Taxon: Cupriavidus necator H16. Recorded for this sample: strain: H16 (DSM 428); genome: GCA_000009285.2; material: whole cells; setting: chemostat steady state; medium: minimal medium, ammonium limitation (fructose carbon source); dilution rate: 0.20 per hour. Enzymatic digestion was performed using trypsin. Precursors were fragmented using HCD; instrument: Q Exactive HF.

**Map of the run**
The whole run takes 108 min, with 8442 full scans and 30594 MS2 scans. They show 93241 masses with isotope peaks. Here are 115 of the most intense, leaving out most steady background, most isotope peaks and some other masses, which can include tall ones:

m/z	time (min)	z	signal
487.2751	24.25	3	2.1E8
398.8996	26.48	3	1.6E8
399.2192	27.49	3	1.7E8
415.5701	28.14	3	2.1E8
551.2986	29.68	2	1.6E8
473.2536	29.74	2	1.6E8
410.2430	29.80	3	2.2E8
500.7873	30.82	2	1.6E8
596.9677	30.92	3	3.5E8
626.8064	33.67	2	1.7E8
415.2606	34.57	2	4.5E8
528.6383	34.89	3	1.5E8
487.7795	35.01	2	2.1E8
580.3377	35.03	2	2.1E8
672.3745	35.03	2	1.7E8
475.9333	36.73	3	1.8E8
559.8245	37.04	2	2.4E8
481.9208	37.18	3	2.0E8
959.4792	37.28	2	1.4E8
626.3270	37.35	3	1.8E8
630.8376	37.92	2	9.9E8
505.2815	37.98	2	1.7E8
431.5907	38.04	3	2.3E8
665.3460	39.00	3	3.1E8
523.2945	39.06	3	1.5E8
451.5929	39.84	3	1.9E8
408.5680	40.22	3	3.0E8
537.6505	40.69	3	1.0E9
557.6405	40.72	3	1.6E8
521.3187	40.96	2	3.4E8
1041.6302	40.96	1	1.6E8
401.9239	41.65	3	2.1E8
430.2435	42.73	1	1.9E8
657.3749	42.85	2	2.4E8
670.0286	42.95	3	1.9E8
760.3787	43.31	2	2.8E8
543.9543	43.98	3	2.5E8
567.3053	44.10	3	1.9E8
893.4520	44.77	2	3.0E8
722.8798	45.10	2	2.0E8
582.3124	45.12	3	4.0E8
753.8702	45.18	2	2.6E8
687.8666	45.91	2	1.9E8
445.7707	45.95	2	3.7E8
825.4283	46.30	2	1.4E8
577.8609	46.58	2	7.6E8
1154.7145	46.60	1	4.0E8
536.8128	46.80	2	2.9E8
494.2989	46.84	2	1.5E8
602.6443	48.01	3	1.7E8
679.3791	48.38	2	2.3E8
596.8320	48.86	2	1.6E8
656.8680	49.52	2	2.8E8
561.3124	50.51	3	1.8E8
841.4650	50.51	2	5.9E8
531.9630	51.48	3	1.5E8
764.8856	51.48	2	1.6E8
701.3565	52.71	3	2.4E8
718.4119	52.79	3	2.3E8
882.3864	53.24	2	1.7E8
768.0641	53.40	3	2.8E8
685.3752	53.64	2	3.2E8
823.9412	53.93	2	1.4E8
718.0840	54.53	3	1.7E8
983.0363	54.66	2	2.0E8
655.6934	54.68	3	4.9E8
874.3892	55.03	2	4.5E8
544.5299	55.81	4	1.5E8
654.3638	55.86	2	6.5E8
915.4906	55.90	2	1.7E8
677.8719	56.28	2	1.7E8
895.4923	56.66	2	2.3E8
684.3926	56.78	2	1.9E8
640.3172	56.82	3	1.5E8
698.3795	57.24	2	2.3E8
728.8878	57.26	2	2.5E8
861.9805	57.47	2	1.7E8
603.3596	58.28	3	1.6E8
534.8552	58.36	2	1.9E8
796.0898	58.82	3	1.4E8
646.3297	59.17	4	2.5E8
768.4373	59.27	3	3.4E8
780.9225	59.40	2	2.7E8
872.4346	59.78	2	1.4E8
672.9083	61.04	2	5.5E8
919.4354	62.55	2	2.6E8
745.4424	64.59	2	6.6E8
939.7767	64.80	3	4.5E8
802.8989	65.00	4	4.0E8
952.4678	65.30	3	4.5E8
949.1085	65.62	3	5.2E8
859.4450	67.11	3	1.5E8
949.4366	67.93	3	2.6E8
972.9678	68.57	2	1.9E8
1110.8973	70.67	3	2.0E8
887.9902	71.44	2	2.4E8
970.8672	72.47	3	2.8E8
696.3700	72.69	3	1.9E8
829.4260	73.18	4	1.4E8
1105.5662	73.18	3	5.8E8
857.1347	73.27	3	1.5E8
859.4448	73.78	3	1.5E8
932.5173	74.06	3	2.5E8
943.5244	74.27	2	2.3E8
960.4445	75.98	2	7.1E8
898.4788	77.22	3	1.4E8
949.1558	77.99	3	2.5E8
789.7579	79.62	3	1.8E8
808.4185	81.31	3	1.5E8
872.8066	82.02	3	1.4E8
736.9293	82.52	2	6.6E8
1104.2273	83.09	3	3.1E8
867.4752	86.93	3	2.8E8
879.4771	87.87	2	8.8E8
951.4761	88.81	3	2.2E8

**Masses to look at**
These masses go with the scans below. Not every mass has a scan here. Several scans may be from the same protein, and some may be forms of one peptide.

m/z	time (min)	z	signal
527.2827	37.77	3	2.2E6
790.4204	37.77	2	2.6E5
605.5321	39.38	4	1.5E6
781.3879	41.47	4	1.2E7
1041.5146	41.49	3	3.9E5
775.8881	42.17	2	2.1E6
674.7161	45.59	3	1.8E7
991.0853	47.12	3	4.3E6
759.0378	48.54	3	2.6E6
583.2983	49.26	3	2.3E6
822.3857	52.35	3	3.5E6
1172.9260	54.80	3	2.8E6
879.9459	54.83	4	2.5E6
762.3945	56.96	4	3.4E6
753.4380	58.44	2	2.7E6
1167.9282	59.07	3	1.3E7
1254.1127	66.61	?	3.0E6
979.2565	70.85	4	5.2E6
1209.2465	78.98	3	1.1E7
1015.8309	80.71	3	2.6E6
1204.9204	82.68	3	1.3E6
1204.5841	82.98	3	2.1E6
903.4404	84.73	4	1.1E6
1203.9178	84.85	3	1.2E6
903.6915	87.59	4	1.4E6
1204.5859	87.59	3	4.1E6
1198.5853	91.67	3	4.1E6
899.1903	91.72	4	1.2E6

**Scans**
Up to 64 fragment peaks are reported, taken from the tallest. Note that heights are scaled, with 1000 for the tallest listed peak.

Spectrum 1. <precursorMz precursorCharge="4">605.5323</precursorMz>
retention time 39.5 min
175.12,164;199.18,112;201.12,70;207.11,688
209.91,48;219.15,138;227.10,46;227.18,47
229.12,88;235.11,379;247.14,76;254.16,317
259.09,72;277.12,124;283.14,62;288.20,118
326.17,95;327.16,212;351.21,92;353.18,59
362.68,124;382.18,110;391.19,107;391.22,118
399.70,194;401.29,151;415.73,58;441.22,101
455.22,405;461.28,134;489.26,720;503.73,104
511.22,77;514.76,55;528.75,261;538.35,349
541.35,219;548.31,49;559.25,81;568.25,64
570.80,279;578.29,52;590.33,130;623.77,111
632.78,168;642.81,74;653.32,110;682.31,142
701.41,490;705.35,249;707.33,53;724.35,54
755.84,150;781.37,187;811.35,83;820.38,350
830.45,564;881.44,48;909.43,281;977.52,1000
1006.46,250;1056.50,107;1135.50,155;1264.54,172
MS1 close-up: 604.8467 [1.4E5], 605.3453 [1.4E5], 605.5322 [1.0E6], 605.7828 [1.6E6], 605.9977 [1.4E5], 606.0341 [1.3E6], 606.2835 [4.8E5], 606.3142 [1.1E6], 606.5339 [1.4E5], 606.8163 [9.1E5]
Fragment annotation:
b8^2 455.22
y7 820.38
b2 254.16
b8 909.43
b9^2 528.75
y8 1006.46
y6 705.35
b5^2 327.16
b7 781.37
y10 1264.54
y10^2 632.78
y9 1135.50
y12^2 755.84
y11^2 682.31
internal FV-CO 219.15
y4 461.28
y5 590.33
b6^2 362.68
b3 391.22
y10-H2O^2 623.77
b5 653.32
b9 1056.50
b7^2 391.19
y8^2 503.73
internal VE 229.12
y9-H2O^2 559.25
internal FV 247.14
b11^2 642.81
internal EE 259.09
internal VE-CO 201.12
y9^2 568.25
y6^2 353.18
b6 724.35
b12^2 707.33
b10^2 578.29
a8 881.44
Putative peptide: RPHFDAGQFVEEWDDESARK
Est. probability: 99%
Source protein: Uptake hydrogenase small subunit (hoxK, P31892)
Looks chimeric with: AYFEYHLLR [z=2] - y1 175.12, b2 235.11, y2 288.20, b3 382.18, y3 401.29, b4 511.22, y4 538.35, y5 701.41, y6 830.45, y7 977.52

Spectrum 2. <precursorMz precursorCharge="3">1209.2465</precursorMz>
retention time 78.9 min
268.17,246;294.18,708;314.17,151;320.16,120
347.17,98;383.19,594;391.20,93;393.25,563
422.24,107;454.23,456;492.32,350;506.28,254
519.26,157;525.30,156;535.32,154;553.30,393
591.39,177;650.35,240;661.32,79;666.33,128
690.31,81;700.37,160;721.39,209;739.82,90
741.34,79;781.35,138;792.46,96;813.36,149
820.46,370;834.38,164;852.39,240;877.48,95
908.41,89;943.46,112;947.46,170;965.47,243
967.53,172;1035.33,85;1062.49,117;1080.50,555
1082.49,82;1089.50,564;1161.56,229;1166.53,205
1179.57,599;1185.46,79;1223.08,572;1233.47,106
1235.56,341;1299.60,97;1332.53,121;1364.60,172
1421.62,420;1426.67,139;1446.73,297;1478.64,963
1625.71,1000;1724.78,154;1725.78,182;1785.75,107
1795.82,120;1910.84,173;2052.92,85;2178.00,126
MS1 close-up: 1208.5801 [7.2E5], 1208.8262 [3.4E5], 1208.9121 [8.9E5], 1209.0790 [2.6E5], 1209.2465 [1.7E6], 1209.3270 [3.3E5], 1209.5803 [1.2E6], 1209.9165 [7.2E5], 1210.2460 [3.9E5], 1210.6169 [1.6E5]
Fragment annotation:
y18^2 965.47
b3 314.17
y26^2 1426.67
b6 661.32
Putative peptide: DVVLSM[Oxidation]ISLDYDDTLMAAAGHQAEAILEEIM[Oxidation]TK
Est. probability: 35%
Next best: DVVLSM[Oxidation]ISLDYDDTLM[Oxidation]AAAGHQAEAILEEIMTK (confidence 25%); something unlisted (confidence 40%)
Source protein: Uptake hydrogenase small subunit (hoxK, P31892), if the peptide is right

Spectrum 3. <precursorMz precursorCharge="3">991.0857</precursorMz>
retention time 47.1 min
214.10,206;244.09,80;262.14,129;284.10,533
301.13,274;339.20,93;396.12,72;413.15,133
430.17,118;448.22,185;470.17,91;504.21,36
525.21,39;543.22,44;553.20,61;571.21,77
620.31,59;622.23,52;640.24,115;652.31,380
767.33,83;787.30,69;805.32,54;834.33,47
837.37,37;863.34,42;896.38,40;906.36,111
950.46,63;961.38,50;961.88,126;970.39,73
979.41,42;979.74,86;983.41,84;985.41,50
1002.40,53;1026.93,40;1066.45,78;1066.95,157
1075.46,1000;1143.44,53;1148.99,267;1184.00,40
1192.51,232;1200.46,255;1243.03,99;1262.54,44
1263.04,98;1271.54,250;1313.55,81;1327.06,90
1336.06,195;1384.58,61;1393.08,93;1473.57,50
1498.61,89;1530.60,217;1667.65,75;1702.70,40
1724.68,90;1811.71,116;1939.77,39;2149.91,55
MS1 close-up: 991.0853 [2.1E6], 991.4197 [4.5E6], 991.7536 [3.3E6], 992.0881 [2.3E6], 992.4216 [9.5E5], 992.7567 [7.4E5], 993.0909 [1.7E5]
Fragment annotation:
y19^2 1075.46
b2-NH3 284.10
y5 652.31
b2 301.13
y20^2 1148.99
y10 1200.46
y23^2 1271.54
y21^2 1192.51
y13 1530.60
y24^2 1336.06
y3 448.22
y19-NH3^2 1066.95
b3-NH3 413.15
y2 262.14
y17-NH3^2 961.88
b3 430.17
y16 1811.71
y16^2 906.36
y22^2 1243.03
y23-NH3^2 1263.04
internal PIQ 339.20
y25^2 1393.08
b4-NH3 470.17
y24-H2O^2 1327.06
y15 1724.68
y8 983.41
y11 1313.55
internal NE 244.09
y19-H2O^2 1066.45
b5-NH3 571.21
y14 1667.65
y17^2 970.39
y25-NH3^2 1384.58
internal PIQSGH 620.31
y19 2149.91
b7-NH3 805.32
y9 1143.44
precursor-NH3^3 985.41
y17-H2O^2 961.38
y12 1473.57
y14^2 834.33
y7 896.38
y18^2 1026.93
y21-NH3^2 1184.00
y17 1939.77
Putative peptide: WNEGTSFPIQSGHGC[Carbamidomethyl]IGC[Carbamidomethyl]SEDGFWDK
Est. probability: 99%
Source protein: Uptake hydrogenase small subunit (hoxK, P31892)

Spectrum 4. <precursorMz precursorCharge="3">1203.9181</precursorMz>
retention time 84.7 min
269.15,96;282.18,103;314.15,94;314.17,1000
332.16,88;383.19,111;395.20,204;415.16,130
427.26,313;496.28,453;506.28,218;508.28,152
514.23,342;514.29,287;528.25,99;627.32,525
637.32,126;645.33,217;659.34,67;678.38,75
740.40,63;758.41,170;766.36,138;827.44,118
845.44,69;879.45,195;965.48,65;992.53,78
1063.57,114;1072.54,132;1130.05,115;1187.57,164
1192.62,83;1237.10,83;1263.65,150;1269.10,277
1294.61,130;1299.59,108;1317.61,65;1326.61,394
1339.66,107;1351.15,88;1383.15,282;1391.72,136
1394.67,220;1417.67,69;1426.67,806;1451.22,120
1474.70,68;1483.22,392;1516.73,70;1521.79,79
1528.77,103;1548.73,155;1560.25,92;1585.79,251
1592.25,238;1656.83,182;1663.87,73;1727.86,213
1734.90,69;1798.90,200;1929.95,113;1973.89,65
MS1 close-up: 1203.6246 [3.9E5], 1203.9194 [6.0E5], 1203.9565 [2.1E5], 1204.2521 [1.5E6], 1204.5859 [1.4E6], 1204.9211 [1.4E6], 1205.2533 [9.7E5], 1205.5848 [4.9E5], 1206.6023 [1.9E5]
Fragment annotation:
b3 314.17
y26^2 1426.67
b6-H2O 627.32
b5-H2O 496.28
y24^2 1326.61
y27^2 1483.22
b4 427.26
b5 514.29
y25^2 1383.15
y23^2 1269.10
y14 1585.79
y29^2 1592.25
y26-CH4SO^2 1394.67
b6 645.33
y16 1727.86
y3 395.20
y17 1798.90
y7 879.45
y15 1656.83
b7 758.41
y22^2 1187.57
y28^2 1548.73
y4 508.28
y11 1263.65
y6 766.36
y12 1391.72
y20^2 1072.54
y24-CH4SO^2 1294.61
y5 637.32
y27-CH4SO^2 1451.22
b8-H2O 827.44
y21^2 1130.05
y9 1063.57
y18 1929.95
y13 1528.77
internal LSM-H2O 314.15
y29-CH4SO^2 1560.25
y25-CH4SO^2 1351.15
internal LSM 332.16
y23-CH4SO^2 1237.10
y10 1192.62
y14-CH4SO 1521.79
y8 992.53
y16-CH4SO 1663.87
y28-CH4SO^2 1516.73
y26-H2O^2 1417.67
y17-CH4SO 1734.90
b8 845.44
y27-NH3^2 1474.70
y18^2 965.48
y24-H2O^2 1317.61
b7-H2O 740.40
Putative peptide: DVVLSMISLDYDDTLMAAAGHQAEAILEEIM[Oxidation]TK
Est. probability: 99%
Source protein: Uptake hydrogenase small subunit (hoxK, P31892)

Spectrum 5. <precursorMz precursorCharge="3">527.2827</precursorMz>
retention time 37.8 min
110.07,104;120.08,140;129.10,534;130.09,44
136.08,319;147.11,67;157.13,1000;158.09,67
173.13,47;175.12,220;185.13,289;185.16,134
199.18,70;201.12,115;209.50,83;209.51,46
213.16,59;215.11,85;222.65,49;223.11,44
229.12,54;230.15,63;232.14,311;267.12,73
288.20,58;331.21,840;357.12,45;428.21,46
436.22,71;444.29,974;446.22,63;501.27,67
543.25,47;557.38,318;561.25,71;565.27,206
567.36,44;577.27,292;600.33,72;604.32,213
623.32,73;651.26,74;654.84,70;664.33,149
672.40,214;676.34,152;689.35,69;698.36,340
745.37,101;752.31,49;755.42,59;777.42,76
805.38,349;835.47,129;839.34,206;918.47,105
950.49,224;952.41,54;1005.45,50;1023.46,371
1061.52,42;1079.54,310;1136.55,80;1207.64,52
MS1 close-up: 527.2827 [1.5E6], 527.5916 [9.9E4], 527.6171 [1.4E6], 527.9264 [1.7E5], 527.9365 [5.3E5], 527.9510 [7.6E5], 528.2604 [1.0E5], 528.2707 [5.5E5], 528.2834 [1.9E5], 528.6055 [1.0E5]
Fragment annotation:
a2 157.13
y4 444.29
y3 331.21
b9 1023.46
y12^2 698.36
imm Y 136.08
y5 557.38
y2 232.14
y9 1079.54
b2 185.13
y8 950.49
y1 175.12
y6 672.40
y10^2 604.32
internal LV-CO 185.16
y7 835.47
internal LS 201.12
b7 745.37
y2-NH3 215.11
b10 1136.55
y11^2 654.84
y12-H2O^2 689.35
y1-NH3 158.09
internal STKE 446.22
internal TK 230.15
internal LV 213.16
internal DI 229.12
y10 1207.64
b9-H2O 1005.45
y4^2 222.65
internal LS-CO 173.13
y9-H2O 1061.52
Putative peptide: ALSTKEDYDILVGR
Est. probability: 99%
Source protein: DUF262 domain-containing protein (E6A55_12750, A0AAE5ZFJ7)

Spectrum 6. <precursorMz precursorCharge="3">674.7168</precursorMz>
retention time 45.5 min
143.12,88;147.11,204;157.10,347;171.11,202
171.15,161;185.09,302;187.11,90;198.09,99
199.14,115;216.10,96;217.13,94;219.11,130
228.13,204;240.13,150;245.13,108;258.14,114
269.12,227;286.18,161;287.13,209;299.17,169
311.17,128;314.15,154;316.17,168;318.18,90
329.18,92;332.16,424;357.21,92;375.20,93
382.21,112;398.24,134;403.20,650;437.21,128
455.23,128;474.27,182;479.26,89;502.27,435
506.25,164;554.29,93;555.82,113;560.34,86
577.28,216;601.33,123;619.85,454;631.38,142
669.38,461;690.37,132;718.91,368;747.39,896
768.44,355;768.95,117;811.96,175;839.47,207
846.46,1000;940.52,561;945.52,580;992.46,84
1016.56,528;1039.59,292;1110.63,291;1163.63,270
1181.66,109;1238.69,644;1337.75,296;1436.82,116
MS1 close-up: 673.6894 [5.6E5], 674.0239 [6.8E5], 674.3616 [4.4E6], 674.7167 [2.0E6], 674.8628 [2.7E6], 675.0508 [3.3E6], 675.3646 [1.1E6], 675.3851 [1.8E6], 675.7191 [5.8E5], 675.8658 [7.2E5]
Fragment annotation:
b20^2 846.46
y14 1238.69
y10 940.52
y15^2 669.38
y14^2 619.85
y16^2 718.91
y8 768.44
internal VG 157.10
y15 1337.75
y11 1039.59
y12 1110.63
internal GGTA 287.13
y9 839.47
y1 147.11
b3 228.13
b2 171.11
y18^2 811.96
internal VGAA 299.17
internal VV-CO 171.15
internal SVV 286.18
internal ASV-H2O 240.13
b4-H2O 311.17
y16 1436.82
internal VV 199.14
internal ASV 258.14
y12^2 555.82
b5-H2O 382.21
y13 1181.66
internal GGT-H2O 198.09
internal GGT 216.10
b4 329.18
internal ASVV 357.21
internal SV 187.11
a2 143.12
y6 560.34
Putative peptide: IGGTASVVVGAAVTAHAAASAIK
Est. probability: 99%
Source protein: Uptake hydrogenase small subunit (hoxK, P31892)

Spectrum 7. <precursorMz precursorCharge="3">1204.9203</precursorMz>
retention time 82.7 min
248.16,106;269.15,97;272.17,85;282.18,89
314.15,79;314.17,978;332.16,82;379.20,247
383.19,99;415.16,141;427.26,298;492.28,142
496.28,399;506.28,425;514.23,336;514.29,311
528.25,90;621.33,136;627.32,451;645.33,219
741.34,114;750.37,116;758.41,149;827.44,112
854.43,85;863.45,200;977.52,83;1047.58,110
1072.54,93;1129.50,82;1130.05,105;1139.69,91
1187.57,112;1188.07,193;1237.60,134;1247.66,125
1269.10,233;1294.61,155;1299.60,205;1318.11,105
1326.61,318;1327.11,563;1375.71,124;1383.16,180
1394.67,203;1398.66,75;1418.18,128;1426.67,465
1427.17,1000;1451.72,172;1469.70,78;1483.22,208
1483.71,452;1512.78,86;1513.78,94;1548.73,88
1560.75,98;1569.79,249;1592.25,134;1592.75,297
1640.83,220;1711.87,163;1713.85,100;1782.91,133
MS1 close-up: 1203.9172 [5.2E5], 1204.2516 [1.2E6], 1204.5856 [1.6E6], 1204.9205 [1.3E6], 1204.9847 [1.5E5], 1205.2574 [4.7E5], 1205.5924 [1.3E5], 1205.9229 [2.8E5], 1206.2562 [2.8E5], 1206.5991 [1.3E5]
Fragment annotation:
y26^2 M+1 1427.17
b3 314.17
y24^2 M+1 1327.11
y26^2 1426.67
y27^2 M+1 1483.71
b6-H2O 627.32
b5-H2O 496.28
y24^2 1326.61
b5 514.29
b4 427.26
y29^2 M+1 1592.75
y14 1569.79
y3 379.20
y23^2 1269.10
y15 1640.83
b6 645.33
y27^2 1483.22
y26-CH4SO^2 1394.67
y7 863.45
y22^2 M+1 1188.07
y25^2 1383.16
y16 1711.87
y24-CH4SO^2 1294.61
b7 758.41
y4 492.28
y5 621.33
y29^2 1592.25
y17 1782.91
y11 1247.66
y12 1375.71
y6 750.37
b8-H2O 827.44
y22^2 1187.57
y9 1047.58
y2 248.16
y24-NH3^2 1318.11
y21^2 1130.05
y13 M+1 1513.78
y20^2 1072.54
y28^2 1548.73
y13 1512.78
internal LSM 332.16
internal LSM-H2O 314.15
Putative peptide: DVVLSMISLDYDDTLM[Oxidation]AAAGHQAEAILEEIMTK as its M+3 isotope
Est. probability: 99%
Source protein: Uptake hydrogenase small subunit (hoxK, P31892)

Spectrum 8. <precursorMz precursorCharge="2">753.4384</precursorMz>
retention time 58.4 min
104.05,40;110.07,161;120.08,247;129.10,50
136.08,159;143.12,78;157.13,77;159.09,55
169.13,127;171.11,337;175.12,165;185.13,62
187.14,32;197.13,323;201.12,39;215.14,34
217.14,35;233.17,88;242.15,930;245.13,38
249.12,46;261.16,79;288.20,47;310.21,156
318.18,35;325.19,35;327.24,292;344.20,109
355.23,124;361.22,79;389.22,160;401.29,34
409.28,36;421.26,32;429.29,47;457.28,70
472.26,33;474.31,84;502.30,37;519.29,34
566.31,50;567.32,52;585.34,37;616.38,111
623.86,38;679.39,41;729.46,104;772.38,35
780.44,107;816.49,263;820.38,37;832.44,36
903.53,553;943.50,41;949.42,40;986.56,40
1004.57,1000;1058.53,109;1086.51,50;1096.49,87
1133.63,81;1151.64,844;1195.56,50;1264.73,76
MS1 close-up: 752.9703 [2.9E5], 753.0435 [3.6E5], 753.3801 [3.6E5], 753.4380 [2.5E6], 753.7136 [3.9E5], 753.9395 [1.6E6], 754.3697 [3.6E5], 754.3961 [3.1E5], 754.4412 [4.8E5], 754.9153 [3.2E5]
Fragment annotation:
y9 1004.57
b3 242.15
y10 1151.64
y8 903.53
b2 171.11
internal TL-H2O 197.13
a4 327.24
y7 816.49
imm F 120.08
y1 175.12
internal GALF 389.22
b4 355.23
y5 616.38
y6 729.46
internal LF-CO 233.17
a5 474.31
y10-H2O 1133.63
internal LF 261.16
a2 143.12
internal AL-CO 157.13
y11 1264.73
internal AL 185.13
y10-H2O^2 567.32
y2 288.20
internal FT 249.12
y9-H2O 986.56
internal SI 201.12
y11-H2O^2 623.86
b5 502.30
b6-H2O 585.34
y3 401.29
internal TL 215.14
internal TL-CO 187.14
Putative peptide: LGALFTSSINTLIR
Est. probability: 99%
Source protein: DUF262 domain-containing protein (E6A55_12750, A0AAE5ZFJ7)

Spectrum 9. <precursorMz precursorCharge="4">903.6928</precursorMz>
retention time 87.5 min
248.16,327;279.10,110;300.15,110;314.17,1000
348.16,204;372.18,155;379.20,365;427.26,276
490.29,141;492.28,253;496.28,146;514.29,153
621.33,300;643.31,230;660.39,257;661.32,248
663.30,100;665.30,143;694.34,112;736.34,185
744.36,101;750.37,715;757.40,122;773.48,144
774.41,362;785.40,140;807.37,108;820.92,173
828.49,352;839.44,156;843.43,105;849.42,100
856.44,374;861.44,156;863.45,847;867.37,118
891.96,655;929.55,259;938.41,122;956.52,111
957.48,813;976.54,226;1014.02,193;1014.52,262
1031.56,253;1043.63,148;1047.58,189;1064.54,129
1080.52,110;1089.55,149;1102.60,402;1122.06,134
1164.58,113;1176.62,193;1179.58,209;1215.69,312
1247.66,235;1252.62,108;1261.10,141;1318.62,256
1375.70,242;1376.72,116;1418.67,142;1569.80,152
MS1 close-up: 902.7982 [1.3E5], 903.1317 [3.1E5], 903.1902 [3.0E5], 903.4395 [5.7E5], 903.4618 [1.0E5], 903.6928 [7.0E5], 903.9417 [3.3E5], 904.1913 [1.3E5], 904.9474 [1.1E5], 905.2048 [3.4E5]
Fragment annotation:
b3 314.17
y7 863.45
y18^2 957.48
y6 750.37
y17^2 891.96
y16^2 856.44
y3 379.20
b7 774.41
y2 248.16
y5 621.33
b4 427.26
y19^2 M+1 1014.52
y24^2 1318.62
y4 492.28
b6 661.32
y11 1247.66
b6-H2O 643.31
y8 976.54
y22^2 1179.58
internal LSM[Oxidation] 348.16
y19^2 1014.02
y10 1176.62
y9 1047.58
y15^2 820.92
b8 861.44
internal LEE 372.18
b5 514.29
y14 1569.80
b10 1089.55
b5-H2O 496.28
y26^2 1418.67
y23^2 1261.10
y14^2 785.40
y21^2 1122.06
y20^2 1064.54
b9-H2O 956.52
internal DY 279.10
b11 1252.62
b8-H2O 843.43
Putative peptide: DVVLSM[Oxidation]ISLDYDDTLMAAAGHQAEAILEEIMTK as its M+2 isotope
Est. probability: 99%
Source protein: Uptake hydrogenase small subunit (hoxK, P31892)

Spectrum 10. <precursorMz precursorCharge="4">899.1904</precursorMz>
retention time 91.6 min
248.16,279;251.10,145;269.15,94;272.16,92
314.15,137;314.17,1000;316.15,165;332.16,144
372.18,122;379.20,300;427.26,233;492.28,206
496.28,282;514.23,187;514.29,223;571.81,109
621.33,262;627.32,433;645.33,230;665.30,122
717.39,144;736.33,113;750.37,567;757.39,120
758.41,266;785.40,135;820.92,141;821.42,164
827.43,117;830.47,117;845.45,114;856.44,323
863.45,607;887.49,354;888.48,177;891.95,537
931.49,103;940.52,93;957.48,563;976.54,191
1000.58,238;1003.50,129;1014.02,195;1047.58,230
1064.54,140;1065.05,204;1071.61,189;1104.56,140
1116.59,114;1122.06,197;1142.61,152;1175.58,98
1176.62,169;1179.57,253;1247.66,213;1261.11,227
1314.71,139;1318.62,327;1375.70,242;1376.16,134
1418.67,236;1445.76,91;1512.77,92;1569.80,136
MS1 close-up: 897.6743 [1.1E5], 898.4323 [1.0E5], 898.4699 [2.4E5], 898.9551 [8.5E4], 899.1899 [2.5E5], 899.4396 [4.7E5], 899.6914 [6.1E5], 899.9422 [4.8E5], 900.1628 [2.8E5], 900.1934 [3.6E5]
Compared with scan 4, this peptide measures about 16.00 Da lighter. The peaks in common include scan 4's b3, b4, b5, b6, b7 and b8. Moved by the same mass: scan 4's y3 to 379.20, y4 to 492.28, y5 to 621.33, y6 to 750.37, y7 to 863.45.
Fragment annotation:
b3 314.17
y7 863.45
y6 750.37
y18^2 957.48
y17^2 891.95
b6-H2O 627.32
y24^2 1318.62
y16^2 856.44
y3 379.20
b5-H2O 496.28
y2 248.16
b7 758.41
y5 621.33
y22^2 1179.57
y26^2 1418.67
b4 427.26
y9 1047.58
b6 645.33
y23^2 1261.11
b5 514.29
y11 1247.66
y4 492.28
y20^2 M+1 1065.05
y21^2 1122.06
y19^2 1014.02
y8 976.54
y10 1176.62
internal SLD 316.15
y15^2 M+1 821.42
internal LSM 332.16
y15^2 820.92
y20^2 1064.54
internal LSM-H2O 314.15
y14 1569.80
y14^2 785.40
internal LEE 372.18
b8-H2O 827.43
b8 845.45
b9-H2O 940.52
y13 1512.77
Putative peptide: DVVLSMISLDYDDTLMAAAGHQAEAILEEIMTK
Est. probability: 99%
Source protein: Uptake hydrogenase small subunit (hoxK, P31892)
Looks chimeric with: VAFQVENVLAAVAAGWALGISNDLIR [z=3] - y6 717.39, y7 830.47, y8 887.49, y9 1000.58, y10 1071.61, b11 1142.61, y12 1314.71

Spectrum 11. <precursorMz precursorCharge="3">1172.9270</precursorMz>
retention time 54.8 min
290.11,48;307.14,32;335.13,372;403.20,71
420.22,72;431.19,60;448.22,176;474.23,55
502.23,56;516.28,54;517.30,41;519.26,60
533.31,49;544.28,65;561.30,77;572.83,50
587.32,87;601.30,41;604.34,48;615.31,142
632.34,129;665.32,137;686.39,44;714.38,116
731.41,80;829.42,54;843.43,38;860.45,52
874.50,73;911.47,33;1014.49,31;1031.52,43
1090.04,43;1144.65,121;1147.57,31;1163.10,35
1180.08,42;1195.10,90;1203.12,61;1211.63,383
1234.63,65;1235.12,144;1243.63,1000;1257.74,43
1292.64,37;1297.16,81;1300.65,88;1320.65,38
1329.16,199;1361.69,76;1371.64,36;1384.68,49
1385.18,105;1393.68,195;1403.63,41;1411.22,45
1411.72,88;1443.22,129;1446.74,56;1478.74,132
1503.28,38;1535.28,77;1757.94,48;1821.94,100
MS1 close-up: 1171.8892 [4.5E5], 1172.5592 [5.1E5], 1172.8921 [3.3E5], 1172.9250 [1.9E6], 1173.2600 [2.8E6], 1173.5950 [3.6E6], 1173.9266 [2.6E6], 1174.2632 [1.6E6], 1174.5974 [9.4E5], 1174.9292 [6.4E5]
Fragment annotation:
y22^2 1243.63
y22-CH4SO^2 1211.63
b3 335.13
y24^2 1329.16
y25^2 1393.68
b4 448.22
y22-NH3^2 1235.12
b6-NH3 615.31
internal PPLNQD 665.32
y27^2 1478.74
b6 632.34
y26^2 1443.22
y10 1144.65
b7-NH3 714.38
y25-NH3^2 1385.18
y16 1821.94
y21^2 1195.10
y26-CH4SO^2 M+1 1411.72
y23^2 1300.65
y24-CH4SO^2 1297.16
b7 731.41
y28^2 1535.28
b5 561.30
y25-CH4SO^2 1361.69
y7 874.50
a4 420.22
b5-NH3 544.28
y22-H2O^2 1234.63
b4-NH3 431.19
y27-CH4SO^2 1446.74
b8 860.45
y10^2 572.83
a5 533.31
y25-H2O^2 1384.68
a6 604.34
y16-CH4SO 1757.94
y26-CH4SO^2 1411.22
y11 1257.74
y19^2 1090.04
b10 1031.52
y4 517.30
y24-NH3^2 1320.65
y28-CH4SO^2 1503.28
b8-NH3 843.43
y21-CH4SO^2 1163.10
y16^2 911.47
a3 307.14
b10-NH3 1014.49
Putative peptide: GNYILAVEGNPPLNQDGM[Oxidation]SC[Carbamidomethyl]IIGGRPFIEQLK
Est. probability: 90%
Source protein: Uptake hydrogenase small subunit (hoxK, P31892)

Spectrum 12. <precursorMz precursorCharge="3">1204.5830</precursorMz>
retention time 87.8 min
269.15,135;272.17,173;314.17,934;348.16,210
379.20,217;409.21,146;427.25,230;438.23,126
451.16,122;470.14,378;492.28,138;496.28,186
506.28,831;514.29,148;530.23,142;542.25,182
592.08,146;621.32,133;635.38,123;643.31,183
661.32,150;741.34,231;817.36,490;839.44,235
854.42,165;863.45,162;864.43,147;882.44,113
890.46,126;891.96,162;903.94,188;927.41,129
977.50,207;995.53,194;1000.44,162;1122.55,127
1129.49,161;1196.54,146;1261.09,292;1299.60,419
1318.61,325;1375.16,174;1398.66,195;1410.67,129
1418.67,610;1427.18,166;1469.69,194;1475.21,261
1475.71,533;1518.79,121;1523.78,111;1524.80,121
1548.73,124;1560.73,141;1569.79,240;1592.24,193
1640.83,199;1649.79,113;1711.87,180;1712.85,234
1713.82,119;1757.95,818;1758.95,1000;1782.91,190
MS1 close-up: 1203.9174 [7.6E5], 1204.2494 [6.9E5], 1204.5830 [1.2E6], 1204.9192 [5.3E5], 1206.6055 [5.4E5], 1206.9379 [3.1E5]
Fragment annotation:
b3 314.17
y26^2 1418.67
y27^2 M+1 1475.71
y24^2 1318.61
y23^2 1261.09
y27^2 1475.21
y14 1569.79
b4 427.25
y3 379.20
internal LSM[Oxidation] 348.16
y15 1640.83
y29^2 1592.24
y17 1782.91
b5-H2O 496.28
b6-H2O 643.31
y16 1711.87
y25^2 1375.16
y17^2 891.96
y7 863.45
b6 661.32
b5 514.29
y4 492.28
y28^2 1548.73
Putative peptide: DVVLSM[Oxidation]ISLDYDDTLMAAAGHQAEAILEEIMTK as its M+2 isotope
Est. probability: 99%
Source protein: Uptake hydrogenase small subunit (hoxK, P31892)

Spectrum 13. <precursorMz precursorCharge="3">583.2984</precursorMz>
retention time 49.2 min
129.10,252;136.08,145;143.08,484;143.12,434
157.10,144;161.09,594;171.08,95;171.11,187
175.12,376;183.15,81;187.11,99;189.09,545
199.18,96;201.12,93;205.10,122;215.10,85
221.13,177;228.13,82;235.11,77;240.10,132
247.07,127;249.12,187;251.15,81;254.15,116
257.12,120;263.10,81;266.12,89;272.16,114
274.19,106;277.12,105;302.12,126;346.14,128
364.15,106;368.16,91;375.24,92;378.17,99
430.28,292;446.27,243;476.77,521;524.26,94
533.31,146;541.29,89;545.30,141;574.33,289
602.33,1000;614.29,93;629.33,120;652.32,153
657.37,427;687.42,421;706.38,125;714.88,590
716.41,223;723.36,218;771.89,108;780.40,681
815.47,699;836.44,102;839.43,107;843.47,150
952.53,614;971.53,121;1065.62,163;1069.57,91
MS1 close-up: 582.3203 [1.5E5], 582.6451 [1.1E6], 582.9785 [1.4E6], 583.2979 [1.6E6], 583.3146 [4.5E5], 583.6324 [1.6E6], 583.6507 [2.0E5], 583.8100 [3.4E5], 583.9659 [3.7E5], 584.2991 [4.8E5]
Fragment annotation:
y7 815.47
y13^2 780.40
y8 952.53
a2 161.09
y12^2 714.88
b2 189.09
y8^2 476.77
y11^2 657.37
y6 687.42
y1 175.12
y5 574.33
y4 446.27
internal FT 249.12
internal FT-CO 221.13
y9 1065.62
y9^2 533.31
internal DFT-H2O 346.14
internal MD 247.07
b3-H2O 302.12
internal ASL-H2O 254.15
internal ASL 272.16
y13-NH3^2 771.89
internal DFT 364.15
b2-H2O 171.08
internal SL 201.12
y3 375.24
internal HQ 266.12
internal DF 263.10
internal LH 251.15
internal DF-CO 235.11
Putative peptide: STMDFTLHQLQASLR
Est. probability: 99%
Source protein: DUF262 domain-containing protein (E6A55_12750, A0AAE5ZFJ7)
Looks chimeric with: IKPIAMEQLAQWYR [z=3] - y3 524.26, y4 652.32, y5 723.36, y6 836.44

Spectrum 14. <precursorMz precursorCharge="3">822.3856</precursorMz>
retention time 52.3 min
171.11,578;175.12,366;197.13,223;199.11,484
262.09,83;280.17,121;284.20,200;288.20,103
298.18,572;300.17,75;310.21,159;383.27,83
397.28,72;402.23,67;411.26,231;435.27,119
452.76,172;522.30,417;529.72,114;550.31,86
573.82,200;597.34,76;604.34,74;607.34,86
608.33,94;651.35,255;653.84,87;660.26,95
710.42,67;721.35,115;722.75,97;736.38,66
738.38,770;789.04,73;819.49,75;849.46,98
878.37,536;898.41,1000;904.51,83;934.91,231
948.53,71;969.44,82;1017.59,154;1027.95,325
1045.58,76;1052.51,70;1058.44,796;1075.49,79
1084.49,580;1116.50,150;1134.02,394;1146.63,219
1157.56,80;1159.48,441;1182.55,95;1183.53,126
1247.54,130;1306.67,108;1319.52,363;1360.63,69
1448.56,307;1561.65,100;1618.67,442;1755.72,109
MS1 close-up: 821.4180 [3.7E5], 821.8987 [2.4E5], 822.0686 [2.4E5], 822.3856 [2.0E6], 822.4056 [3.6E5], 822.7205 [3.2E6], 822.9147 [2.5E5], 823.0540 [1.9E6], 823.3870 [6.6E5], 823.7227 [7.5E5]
Fragment annotation:
y7 898.41
y8 1058.44
y6 738.38
y17^2 1084.49
a2 171.11
b3 298.18
y14^2 878.37
b2 199.11
y13 1618.67
y9 1159.48
y4 522.30
y18^2 1134.02
y1 175.12
y10 1319.52
y16^2 1027.95
y11 1448.56
y5 651.35
b4 411.26
y15^2 934.91
internal PV 197.13
b10 1146.63
b10^2 573.82
b8^2 452.76
internal PVL 310.21
b9 1017.59
b3-H2O 280.17
y3 435.27
y6-NH3 721.35
y8^2 529.72
y14 1755.72
b11 1306.67
y2 288.20
y12 1561.65
y19^2 1182.55
y10^2 660.26
b11^2 653.84
internal C[Carbamidomethyl]T 262.09
b8 904.51
a4 383.27
y17-H2O^2 1075.49
b5 597.34
internal LW 300.17
b6 710.42
Putative peptide: TPVLWLHGLEC[Carbamidomethyl]TC[Carbamidomethyl]C[Carbamidomethyl]SESFIR
Est. probability: 99%
Source protein: Uptake hydrogenase small subunit (hoxK, P31892)

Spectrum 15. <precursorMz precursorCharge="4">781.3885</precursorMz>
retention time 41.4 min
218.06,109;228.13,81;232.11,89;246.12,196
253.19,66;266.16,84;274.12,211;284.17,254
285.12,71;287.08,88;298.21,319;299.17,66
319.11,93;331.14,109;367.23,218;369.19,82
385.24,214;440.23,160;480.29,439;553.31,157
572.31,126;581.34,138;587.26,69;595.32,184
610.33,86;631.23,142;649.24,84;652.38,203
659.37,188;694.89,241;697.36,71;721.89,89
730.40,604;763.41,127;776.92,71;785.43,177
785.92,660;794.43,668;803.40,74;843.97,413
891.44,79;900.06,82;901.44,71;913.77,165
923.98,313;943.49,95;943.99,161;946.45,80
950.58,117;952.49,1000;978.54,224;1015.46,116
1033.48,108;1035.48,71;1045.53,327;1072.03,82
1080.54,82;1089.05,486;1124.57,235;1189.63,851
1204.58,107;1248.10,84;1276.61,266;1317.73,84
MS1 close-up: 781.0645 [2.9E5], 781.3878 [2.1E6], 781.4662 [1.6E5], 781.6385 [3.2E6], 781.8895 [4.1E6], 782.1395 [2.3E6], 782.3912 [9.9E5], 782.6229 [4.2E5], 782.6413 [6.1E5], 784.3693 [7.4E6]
Fragment annotation:
y18^2 952.49
y11 1189.63
y15^2 794.43
y15-NH3^2 785.92
y14^2 730.40
y20^2 1089.05
y4 480.29
y16^2 843.97
y19^2 1045.53
b3 298.21
y17^2 923.98
y24^2 1276.61
y2 284.17
y13^2 694.89
y21^2 1124.57
y9 978.54
b4-H2O 367.23
b4 385.24
internal SW 274.12
y6 652.38
internal SW-CO 246.12
y12^2 659.37
y11^2 595.32
y15-H2O^2 785.43
y18-NH3^2 943.99
b5-H2O 553.31
y5 581.34
y7-NH3 763.41
b10-H2O 1015.46
internal SWG 331.14
internal GC[Carbamidomethyl] 218.06
b10 1033.48
y22^2 1204.58
y18-H2O^2 943.49
internal SC[Carbamidomethyl]A 319.11
y14-NH3^2 721.89
b6-H2O 610.33
y2-H2O 266.16
y23^2 1248.10
y12 1317.73
y20-NH3^2 1080.54
internal VQ 228.13
b9 946.45
y22^3 803.40
y19^3 697.36
internal VQA 299.17
Putative peptide: AIISWGSC[Carbamidomethyl]ASWGC[Carbamidomethyl]VQAAKPNPTQATPVHK
Est. probability: 99%
Source protein: Uptake hydrogenase small subunit (hoxK, P31892)

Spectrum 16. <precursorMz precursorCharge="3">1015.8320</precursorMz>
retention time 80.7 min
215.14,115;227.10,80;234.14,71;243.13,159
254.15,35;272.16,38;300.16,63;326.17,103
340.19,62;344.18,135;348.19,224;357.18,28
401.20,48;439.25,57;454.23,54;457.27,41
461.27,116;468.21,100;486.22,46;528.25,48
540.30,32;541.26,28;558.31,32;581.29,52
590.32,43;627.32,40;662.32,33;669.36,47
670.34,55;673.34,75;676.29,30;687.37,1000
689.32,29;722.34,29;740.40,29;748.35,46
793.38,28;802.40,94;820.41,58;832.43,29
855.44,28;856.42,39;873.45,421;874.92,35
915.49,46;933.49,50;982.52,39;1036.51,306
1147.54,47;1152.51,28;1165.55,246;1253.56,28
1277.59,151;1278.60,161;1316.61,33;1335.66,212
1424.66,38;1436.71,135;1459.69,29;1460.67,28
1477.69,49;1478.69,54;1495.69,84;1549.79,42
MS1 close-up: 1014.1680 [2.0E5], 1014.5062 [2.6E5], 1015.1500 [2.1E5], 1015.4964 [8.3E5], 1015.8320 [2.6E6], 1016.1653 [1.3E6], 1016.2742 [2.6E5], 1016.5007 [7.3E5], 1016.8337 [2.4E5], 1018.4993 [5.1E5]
Fragment annotation:
y6 687.37
y7 873.45
y8 1036.51
y9 1165.55
y3 348.19
y11 1335.66
b11 M+1 1278.60
b2 243.13
b11 1277.59
b3 344.18
y12 1436.71
y4 461.27
a2 215.14
b3-H2O 326.17
b7-H2O 802.40
b13 1495.69
internal PE 227.10
b6 673.34
y2 234.14
internal GLE 300.16
internal PEI 340.19
b7 820.41
b4-H2O 439.25
y6-NH3 670.34
b13-H2O M+1 1478.69
internal PEIN 454.23
b8 933.49
b13-H2O 1477.69
internal TGLE 401.20
y9-H2O 1147.54
y6-H2O 669.36
b8-H2O 915.49
y5 590.32
y13 1549.79
b4 457.27
y7-NH3 856.42
internal LTG 272.16
b12 1424.66
internal LTG-H2O 254.15
b5-H2O 540.30
b5 558.31
y7-H2O 855.44
internal PEINS 541.26
internal EIN 357.18
Putative peptide: LETITDFLDNDFALTGLEYWPEINSK as its M+1 isotope
Est. probability: 99%
Source protein: DUF262 domain-containing protein (E6A55_12750, A0AAE5ZFJ7)

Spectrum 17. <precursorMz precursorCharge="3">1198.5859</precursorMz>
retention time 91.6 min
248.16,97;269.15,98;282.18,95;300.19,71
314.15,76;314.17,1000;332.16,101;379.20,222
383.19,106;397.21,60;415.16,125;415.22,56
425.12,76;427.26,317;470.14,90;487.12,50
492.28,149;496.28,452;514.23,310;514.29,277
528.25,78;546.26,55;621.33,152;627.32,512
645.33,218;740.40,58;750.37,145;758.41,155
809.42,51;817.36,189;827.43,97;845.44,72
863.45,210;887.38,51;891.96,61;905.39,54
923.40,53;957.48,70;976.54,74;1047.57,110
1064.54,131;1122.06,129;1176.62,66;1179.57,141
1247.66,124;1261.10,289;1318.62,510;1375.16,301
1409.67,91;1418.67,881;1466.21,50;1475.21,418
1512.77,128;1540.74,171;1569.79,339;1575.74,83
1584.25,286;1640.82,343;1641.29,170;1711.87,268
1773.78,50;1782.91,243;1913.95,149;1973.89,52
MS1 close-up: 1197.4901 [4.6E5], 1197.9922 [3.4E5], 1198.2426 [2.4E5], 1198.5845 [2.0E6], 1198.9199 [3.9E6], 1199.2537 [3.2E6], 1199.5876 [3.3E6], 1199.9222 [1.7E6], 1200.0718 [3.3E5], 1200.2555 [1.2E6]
Same neutral mass as scan 10, at another charge and at about the same time. Recurring here: scan 10's y17^2, y18^2, y20^2, y21^2, y22^2, y23^2, y24^2 and y26^2.
Fragment annotation:
b3 314.17
y26^2 1418.67
b6-H2O 627.32
y24^2 1318.62
b5-H2O 496.28
y27^2 1475.21
y15 1640.82
y14 1569.79
b4 427.26
y25^2 1375.16
y23^2 1261.10
y29^2 1584.25
b5 514.29
y16 1711.87
y17 1782.91
y3 379.20
b6 645.33
y7 863.45
y28^2 1540.74
b7 758.41
y5 621.33
y4 492.28
y18 1913.95
y6 750.37
y22^2 1179.57
y20^2 1064.54
y21^2 1122.06
y13 1512.77
y11 1247.66
y9 1047.57
internal LSM 332.16
y2 248.16
b8-H2O 827.43
internal VLS-H2O 282.18
y26-H2O^2 1409.67
y29-NH3^2 1575.74
internal LSM-H2O 314.15
y8 976.54
b8 845.44
internal VLS 300.19
y18^2 957.48
y10 1176.62
y17^2 891.96
b7-H2O 740.40
y27-H2O^2 1466.21
Putative peptide: DVVLSMISLDYDDTLMAAAGHQAEAILEEIMTK
Est. probability: 99%
Source protein: Uptake hydrogenase small subunit (hoxK, P31892)

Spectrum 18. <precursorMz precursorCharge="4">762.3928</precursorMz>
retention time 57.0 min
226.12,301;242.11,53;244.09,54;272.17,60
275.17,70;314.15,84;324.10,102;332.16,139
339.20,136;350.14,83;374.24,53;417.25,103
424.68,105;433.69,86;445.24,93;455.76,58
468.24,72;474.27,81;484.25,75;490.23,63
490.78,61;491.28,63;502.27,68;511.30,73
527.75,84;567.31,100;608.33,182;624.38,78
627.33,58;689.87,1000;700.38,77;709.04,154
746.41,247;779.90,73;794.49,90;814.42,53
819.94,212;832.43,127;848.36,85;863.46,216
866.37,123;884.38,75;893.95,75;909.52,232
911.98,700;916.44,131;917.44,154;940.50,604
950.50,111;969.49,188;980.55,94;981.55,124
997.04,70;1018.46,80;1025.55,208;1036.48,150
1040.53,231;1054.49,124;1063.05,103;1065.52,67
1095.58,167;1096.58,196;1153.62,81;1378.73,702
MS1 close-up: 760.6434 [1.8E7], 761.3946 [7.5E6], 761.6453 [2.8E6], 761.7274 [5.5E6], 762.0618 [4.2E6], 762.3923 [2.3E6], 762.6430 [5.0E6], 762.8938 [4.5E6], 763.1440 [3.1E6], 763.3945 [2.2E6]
Fragment annotation:
y12^2 689.87
y12 1378.73
y16^2 911.98
y17^2 940.50
internal PQ 226.12
y13^2 746.41
y9 1040.53
y15^2 863.46
y14^2 819.94
y19^2 1025.55
y8 969.49
y16^3 608.33
b10-H2O 1036.48
internal PSF 332.16
internal LPQ 339.20
y7 832.43
b10 1054.49
b8-H2O 866.37
b2 324.10
internal PSFL 445.24
internal PSF-H2O 314.15
y10 1153.62
b8 884.38
y18^2 997.04
internal METK 490.23
y2 272.17
y17^3 627.33
internal GPS 242.11
y7-H2O 814.42
Putative peptide: YC[Carbamidomethyl]SLTATSLGLGPSFLPQIAHAMETKPR
Est. probability: 99%
Source protein: Uptake hydrogenase small subunit (hoxK, P31892)

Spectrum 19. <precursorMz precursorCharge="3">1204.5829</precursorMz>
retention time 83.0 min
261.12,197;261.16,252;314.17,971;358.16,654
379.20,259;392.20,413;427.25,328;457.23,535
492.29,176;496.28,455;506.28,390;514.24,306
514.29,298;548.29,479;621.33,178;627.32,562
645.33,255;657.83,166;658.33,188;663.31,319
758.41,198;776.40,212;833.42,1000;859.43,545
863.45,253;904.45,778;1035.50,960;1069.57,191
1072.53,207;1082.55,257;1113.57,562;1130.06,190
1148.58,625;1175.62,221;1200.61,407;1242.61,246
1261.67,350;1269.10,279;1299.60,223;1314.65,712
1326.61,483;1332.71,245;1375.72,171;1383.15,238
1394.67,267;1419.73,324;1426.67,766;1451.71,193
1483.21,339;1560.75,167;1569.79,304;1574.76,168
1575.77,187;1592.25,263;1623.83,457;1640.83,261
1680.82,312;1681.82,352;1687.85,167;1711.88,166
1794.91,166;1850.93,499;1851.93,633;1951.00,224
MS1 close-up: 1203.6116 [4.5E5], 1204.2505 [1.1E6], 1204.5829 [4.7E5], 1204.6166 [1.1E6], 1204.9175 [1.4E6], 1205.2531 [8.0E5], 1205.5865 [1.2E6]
Fragment annotation:
b3 314.17
y26^2 1426.67
b6-H2O 627.32
y24^2 1326.61
b5-H2O 496.28
y27^2 1483.21
b4 427.25
y14 1569.79
b5 514.29
y23^2 1269.10
y26-CH4SO^2 1394.67
y29^2 1592.25
y15 1640.83
y3 379.20
b6 645.33
y7 863.45
y25^2 1383.15
y14-H2O^2 776.40
y20^2 1072.53
b7 758.41
y21^2 1130.06
y5 621.33
y4 492.29
y12 1375.72
y16 1711.88
Putative peptide: DVVLSMISLDYDDTLM[Oxidation]AAAGHQAEAILEEIMTK as its M+2 isotope
Est. probability: 99%
Source protein: Uptake hydrogenase small subunit (hoxK, P31892)

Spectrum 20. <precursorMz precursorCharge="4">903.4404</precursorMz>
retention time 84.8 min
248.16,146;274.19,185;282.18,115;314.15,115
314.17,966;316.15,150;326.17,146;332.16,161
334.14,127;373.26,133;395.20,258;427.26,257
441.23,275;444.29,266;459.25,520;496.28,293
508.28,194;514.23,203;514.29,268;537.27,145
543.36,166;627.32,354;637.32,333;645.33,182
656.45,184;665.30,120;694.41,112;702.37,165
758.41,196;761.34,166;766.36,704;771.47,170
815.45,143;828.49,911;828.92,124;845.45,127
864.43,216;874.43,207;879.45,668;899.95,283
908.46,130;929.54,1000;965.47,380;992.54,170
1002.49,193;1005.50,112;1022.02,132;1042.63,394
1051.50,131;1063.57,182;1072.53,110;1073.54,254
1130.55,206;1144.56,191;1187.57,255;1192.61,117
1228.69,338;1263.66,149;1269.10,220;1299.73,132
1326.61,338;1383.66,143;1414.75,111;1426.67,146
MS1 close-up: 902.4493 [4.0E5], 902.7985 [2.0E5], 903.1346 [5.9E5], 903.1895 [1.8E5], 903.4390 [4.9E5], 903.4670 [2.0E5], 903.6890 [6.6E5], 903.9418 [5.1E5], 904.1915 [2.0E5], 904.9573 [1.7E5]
Fragment annotation:
b3 314.17
y6 766.36
y7 879.45
y18^2 965.47
b6-H2O 627.32
y24^2 1326.61
y5 637.32
b5-H2O 496.28
y17^2 899.95
b5 514.29
y3 395.20
b4 427.26
y22^2 1187.57
y23^2 1269.10
y16^2 864.43
y32^4 874.43
b7 758.41
y4 508.28
b6 645.33
y9 1063.57
y8 992.54
y6-CH4SO 702.37
internal LSM 332.16
internal SLD 316.15
y11 1263.66
y26^2 1426.67
y2 248.16
y7-CH4SO 815.45
y19^2 1022.02
b8 845.45
y15^2 828.92
y10 1192.61
internal LSM-H2O 314.15
y20^2 1072.53
Putative peptide: DVVLSMISLDYDDTLMAAAGHQAEAILEEIM[Oxidation]TK as its M+1 isotope
Est. probability: 99%
Source protein: Uptake hydrogenase small subunit (hoxK, P31892)

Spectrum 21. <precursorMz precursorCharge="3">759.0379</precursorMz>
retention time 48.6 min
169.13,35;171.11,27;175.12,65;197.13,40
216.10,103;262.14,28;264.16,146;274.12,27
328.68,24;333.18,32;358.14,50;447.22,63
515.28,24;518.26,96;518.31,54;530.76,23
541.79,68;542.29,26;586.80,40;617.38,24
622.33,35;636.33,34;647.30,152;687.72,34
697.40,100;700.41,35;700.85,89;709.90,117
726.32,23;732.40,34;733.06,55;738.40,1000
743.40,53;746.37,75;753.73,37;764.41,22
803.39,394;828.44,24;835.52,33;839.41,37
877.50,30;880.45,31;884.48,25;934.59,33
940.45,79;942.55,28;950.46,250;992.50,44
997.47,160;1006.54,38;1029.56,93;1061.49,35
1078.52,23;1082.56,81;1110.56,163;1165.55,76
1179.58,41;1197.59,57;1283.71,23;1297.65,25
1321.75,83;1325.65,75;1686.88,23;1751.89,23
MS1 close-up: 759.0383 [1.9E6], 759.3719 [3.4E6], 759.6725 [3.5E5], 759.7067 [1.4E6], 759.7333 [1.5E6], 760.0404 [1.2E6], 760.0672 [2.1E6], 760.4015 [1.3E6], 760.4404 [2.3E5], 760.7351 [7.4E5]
Fragment annotation:
y8 803.39
y9 950.46
b10 1110.56
b9 997.47
y6 647.30
y5 518.26
a10 1082.56
b8 940.45
y11 1165.55
b12 1325.65
y7 746.37
y4 447.22
b11 1197.59
y18^2 992.50
b11-H2O 1179.58
b7 839.41
y10-NH3 1061.49
y3 333.18
y2 262.14
b3-H2O 274.12
a12 1297.65
y10-H2O^2 530.76
y10 1078.52
b6 726.32
Putative peptide: GSFYDRLTGISQFGVEANADK
Est. probability: 99%
Source protein: Uptake hydrogenase small subunit (hoxK, P31892)
Looks chimeric with: RVRDEMGLTNVEIM[Oxidation]VPFVR [z=3] - y1 175.12, y4 518.31, y5 617.38, y6 764.41, y7 877.50, y8 1006.54

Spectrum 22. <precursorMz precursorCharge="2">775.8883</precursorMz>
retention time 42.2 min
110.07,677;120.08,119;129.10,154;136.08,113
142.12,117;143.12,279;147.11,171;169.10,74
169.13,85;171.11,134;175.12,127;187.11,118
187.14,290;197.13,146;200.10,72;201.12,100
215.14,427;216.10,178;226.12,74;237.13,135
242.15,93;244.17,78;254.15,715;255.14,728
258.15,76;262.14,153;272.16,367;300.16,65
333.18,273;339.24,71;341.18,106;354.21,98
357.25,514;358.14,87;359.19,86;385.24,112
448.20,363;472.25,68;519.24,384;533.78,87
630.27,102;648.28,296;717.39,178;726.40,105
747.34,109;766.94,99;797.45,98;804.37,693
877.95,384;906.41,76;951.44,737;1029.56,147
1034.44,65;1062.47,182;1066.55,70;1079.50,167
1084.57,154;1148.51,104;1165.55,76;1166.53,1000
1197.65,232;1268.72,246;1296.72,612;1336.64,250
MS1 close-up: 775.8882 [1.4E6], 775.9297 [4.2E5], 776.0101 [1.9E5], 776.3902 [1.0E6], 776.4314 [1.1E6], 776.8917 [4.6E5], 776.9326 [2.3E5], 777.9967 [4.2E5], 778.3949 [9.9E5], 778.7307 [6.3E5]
Fragment annotation:
y11 1166.53
y9 951.44
b3-H2O 254.15
y8 804.37
a4 357.25
b2 215.14
y5 519.24
b3 272.16
y4 448.20
y6 648.28
a2 187.14
internal GI-CO 143.12
y3 333.18
y13 1336.64
y10-NH3 1062.47
internal SQ 216.10
y1 147.11
y10 1079.50
y1-H2O 129.10
y2 262.14
b2-H2O 197.13
internal GI 171.11
imm F 120.08
b4 385.24
y11-H2O 1148.51
y6-H2O 630.27
internal IS 201.12
internal TGIS 359.19
a3 244.17
internal GIS 258.15
internal VEA 300.16
Putative peptide: LTGISQFGVEAN[Deamidated]ADK
Est. probability: 99%
Source protein: Uptake hydrogenase small subunit (hoxK, P31892)

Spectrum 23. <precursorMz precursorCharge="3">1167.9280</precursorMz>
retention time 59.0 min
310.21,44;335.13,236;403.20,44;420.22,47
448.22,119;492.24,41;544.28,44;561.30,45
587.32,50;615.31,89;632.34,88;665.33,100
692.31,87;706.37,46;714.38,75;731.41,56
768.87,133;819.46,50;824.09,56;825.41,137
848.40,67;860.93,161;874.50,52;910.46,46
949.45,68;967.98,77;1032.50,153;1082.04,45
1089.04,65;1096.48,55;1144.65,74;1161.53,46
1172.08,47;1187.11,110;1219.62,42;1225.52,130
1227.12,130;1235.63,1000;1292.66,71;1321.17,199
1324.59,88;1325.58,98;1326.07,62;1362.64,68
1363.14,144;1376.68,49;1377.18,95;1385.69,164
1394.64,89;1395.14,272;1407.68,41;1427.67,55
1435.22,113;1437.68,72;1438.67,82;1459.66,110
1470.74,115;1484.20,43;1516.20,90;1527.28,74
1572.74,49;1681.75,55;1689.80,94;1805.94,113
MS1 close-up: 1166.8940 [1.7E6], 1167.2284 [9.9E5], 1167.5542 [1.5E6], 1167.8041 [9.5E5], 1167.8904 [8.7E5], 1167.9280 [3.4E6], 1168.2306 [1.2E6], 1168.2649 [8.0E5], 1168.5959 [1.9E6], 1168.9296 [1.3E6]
Fragment annotation:
y22^2 1235.63
b3 335.13
y24^2 1321.17
y25^2 1385.69
y22-NH3^2 1227.12
b4 448.22
y27^2 1470.74
y16 1805.94
y26^2 1435.22
y21^2 1187.11
internal PPLNQD 665.33
y25-NH3^2 1377.18
b6-NH3 615.31
b6 632.34
b7-NH3 714.38
y10 1144.65
y28^2 1527.28
y23^2 1292.66
b7 731.41
y7 874.50
y25-H2O^2 1376.68
a4 420.22
b5 561.30
y19^2 1082.04
b5-NH3 544.28
Putative peptide: GNYILAVEGNPPLNQDGMSC[Carbamidomethyl]IIGGRPFIEQLK as its M+1 isotope
Est. probability: 90%
Source protein: Uptake hydrogenase small subunit (hoxK, P31892)

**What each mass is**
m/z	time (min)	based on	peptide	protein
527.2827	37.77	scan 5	ALSTKEDYDILVGR	DUF262 domain-containing protein (A0AAE5ZFJ7)
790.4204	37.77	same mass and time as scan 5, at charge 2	ALSTKEDYDILVGR	DUF262 domain-containing protein (A0AAE5ZFJ7)
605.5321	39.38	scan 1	RPHFDAGQFVEEWDDESARK	hoxK
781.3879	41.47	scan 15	AIISWGSC[Carbamidomethyl]ASWGC[Carbamidomethyl]VQAAKPNPTQATPVHK	hoxK
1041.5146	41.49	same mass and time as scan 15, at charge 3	AIISWGSC[Carbamidomethyl]ASWGC[Carbamidomethyl]VQAAKPNPTQATPVHK	hoxK
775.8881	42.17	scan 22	LTGISQFGVEAN[Deamidated]ADK	hoxK
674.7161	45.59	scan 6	IGGTASVVVGAAVTAHAAASAIK	hoxK
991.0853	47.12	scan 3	WNEGTSFPIQSGHGC[Carbamidomethyl]IGC[Carbamidomethyl]SEDGFWDK	hoxK
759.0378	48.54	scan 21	GSFYDRLTGISQFGVEANADK	hoxK
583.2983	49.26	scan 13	STMDFTLHQLQASLR	DUF262 domain-containing protein (A0AAE5ZFJ7)
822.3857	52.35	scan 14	TPVLWLHGLEC[Carbamidomethyl]TC[Carbamidomethyl]C[Carbamidomethyl]SESFIR	hoxK
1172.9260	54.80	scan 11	GNYILAVEGNPPLNQDGM[Oxidation]SC[Carbamidomethyl]IIGGRPFIEQLK	hoxK
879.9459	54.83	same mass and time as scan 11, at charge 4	GNYILAVEGNPPLNQDGM[Oxidation]SC[Carbamidomethyl]IIGGRPFIEQLK	hoxK
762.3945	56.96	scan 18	YC[Carbamidomethyl]SLTATSLGLGPSFLPQIAHAMETKPR	hoxK
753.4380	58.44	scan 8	LGALFTSSINTLIR	DUF262 domain-containing protein (A0AAE5ZFJ7)
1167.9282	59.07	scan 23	GNYILAVEGNPPLNQDGMSC[Carbamidomethyl]IIGGRPFIEQLK as its M+1 isotope	hoxK
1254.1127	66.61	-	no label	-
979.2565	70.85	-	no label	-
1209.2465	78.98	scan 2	DVVLSM[Oxidation]ISLDYDDTLMAAAGHQAEAILEEIM[Oxidation]TK (only a guess)	hoxK, if the peptide is right
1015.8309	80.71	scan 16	LETITDFLDNDFALTGLEYWPEINSK as its M+1 isotope	DUF262 domain-containing protein (A0AAE5ZFJ7)
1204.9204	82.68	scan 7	DVVLSMISLDYDDTLM[Oxidation]AAAGHQAEAILEEIMTK as its M+3 isotope	hoxK
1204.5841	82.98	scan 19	DVVLSMISLDYDDTLM[Oxidation]AAAGHQAEAILEEIMTK as its M+2 isotope	hoxK
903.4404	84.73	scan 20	DVVLSMISLDYDDTLMAAAGHQAEAILEEIM[Oxidation]TK as its M+1 isotope	hoxK
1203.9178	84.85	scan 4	DVVLSMISLDYDDTLMAAAGHQAEAILEEIM[Oxidation]TK	hoxK
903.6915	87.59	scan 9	DVVLSM[Oxidation]ISLDYDDTLMAAAGHQAEAILEEIMTK as its M+2 isotope	hoxK
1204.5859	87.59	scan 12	DVVLSM[Oxidation]ISLDYDDTLMAAAGHQAEAILEEIMTK as its M+2 isotope	hoxK
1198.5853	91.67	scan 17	DVVLSMISLDYDDTLMAAAGHQAEAILEEIMTK	hoxK
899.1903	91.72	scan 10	DVVLSMISLDYDDTLMAAAGHQAEAILEEIMTK	hoxK

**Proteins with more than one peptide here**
- Scans 1, 3, 4, 6, 7, 9, 10, 11, 12, 14, 15, 17, 18, 19, 20, 21, 22 and 23: 10 peptides of Uptake hydrogenase small subunit (hoxK, P31892). These scans cover residues 22-69, 77-109, 112-143, 151-179, 236-255 and 278-347 of its 360 residues. Scan 2 may belong here too.
- Scans 5, 8, 13 and 16: 4 peptides of DUF262 domain-containing protein (E6A55_12750, A0AAE5ZFJ7). These scans cover residues 119-133, 190-215, 369-382 and 434-447 of its 467 residues.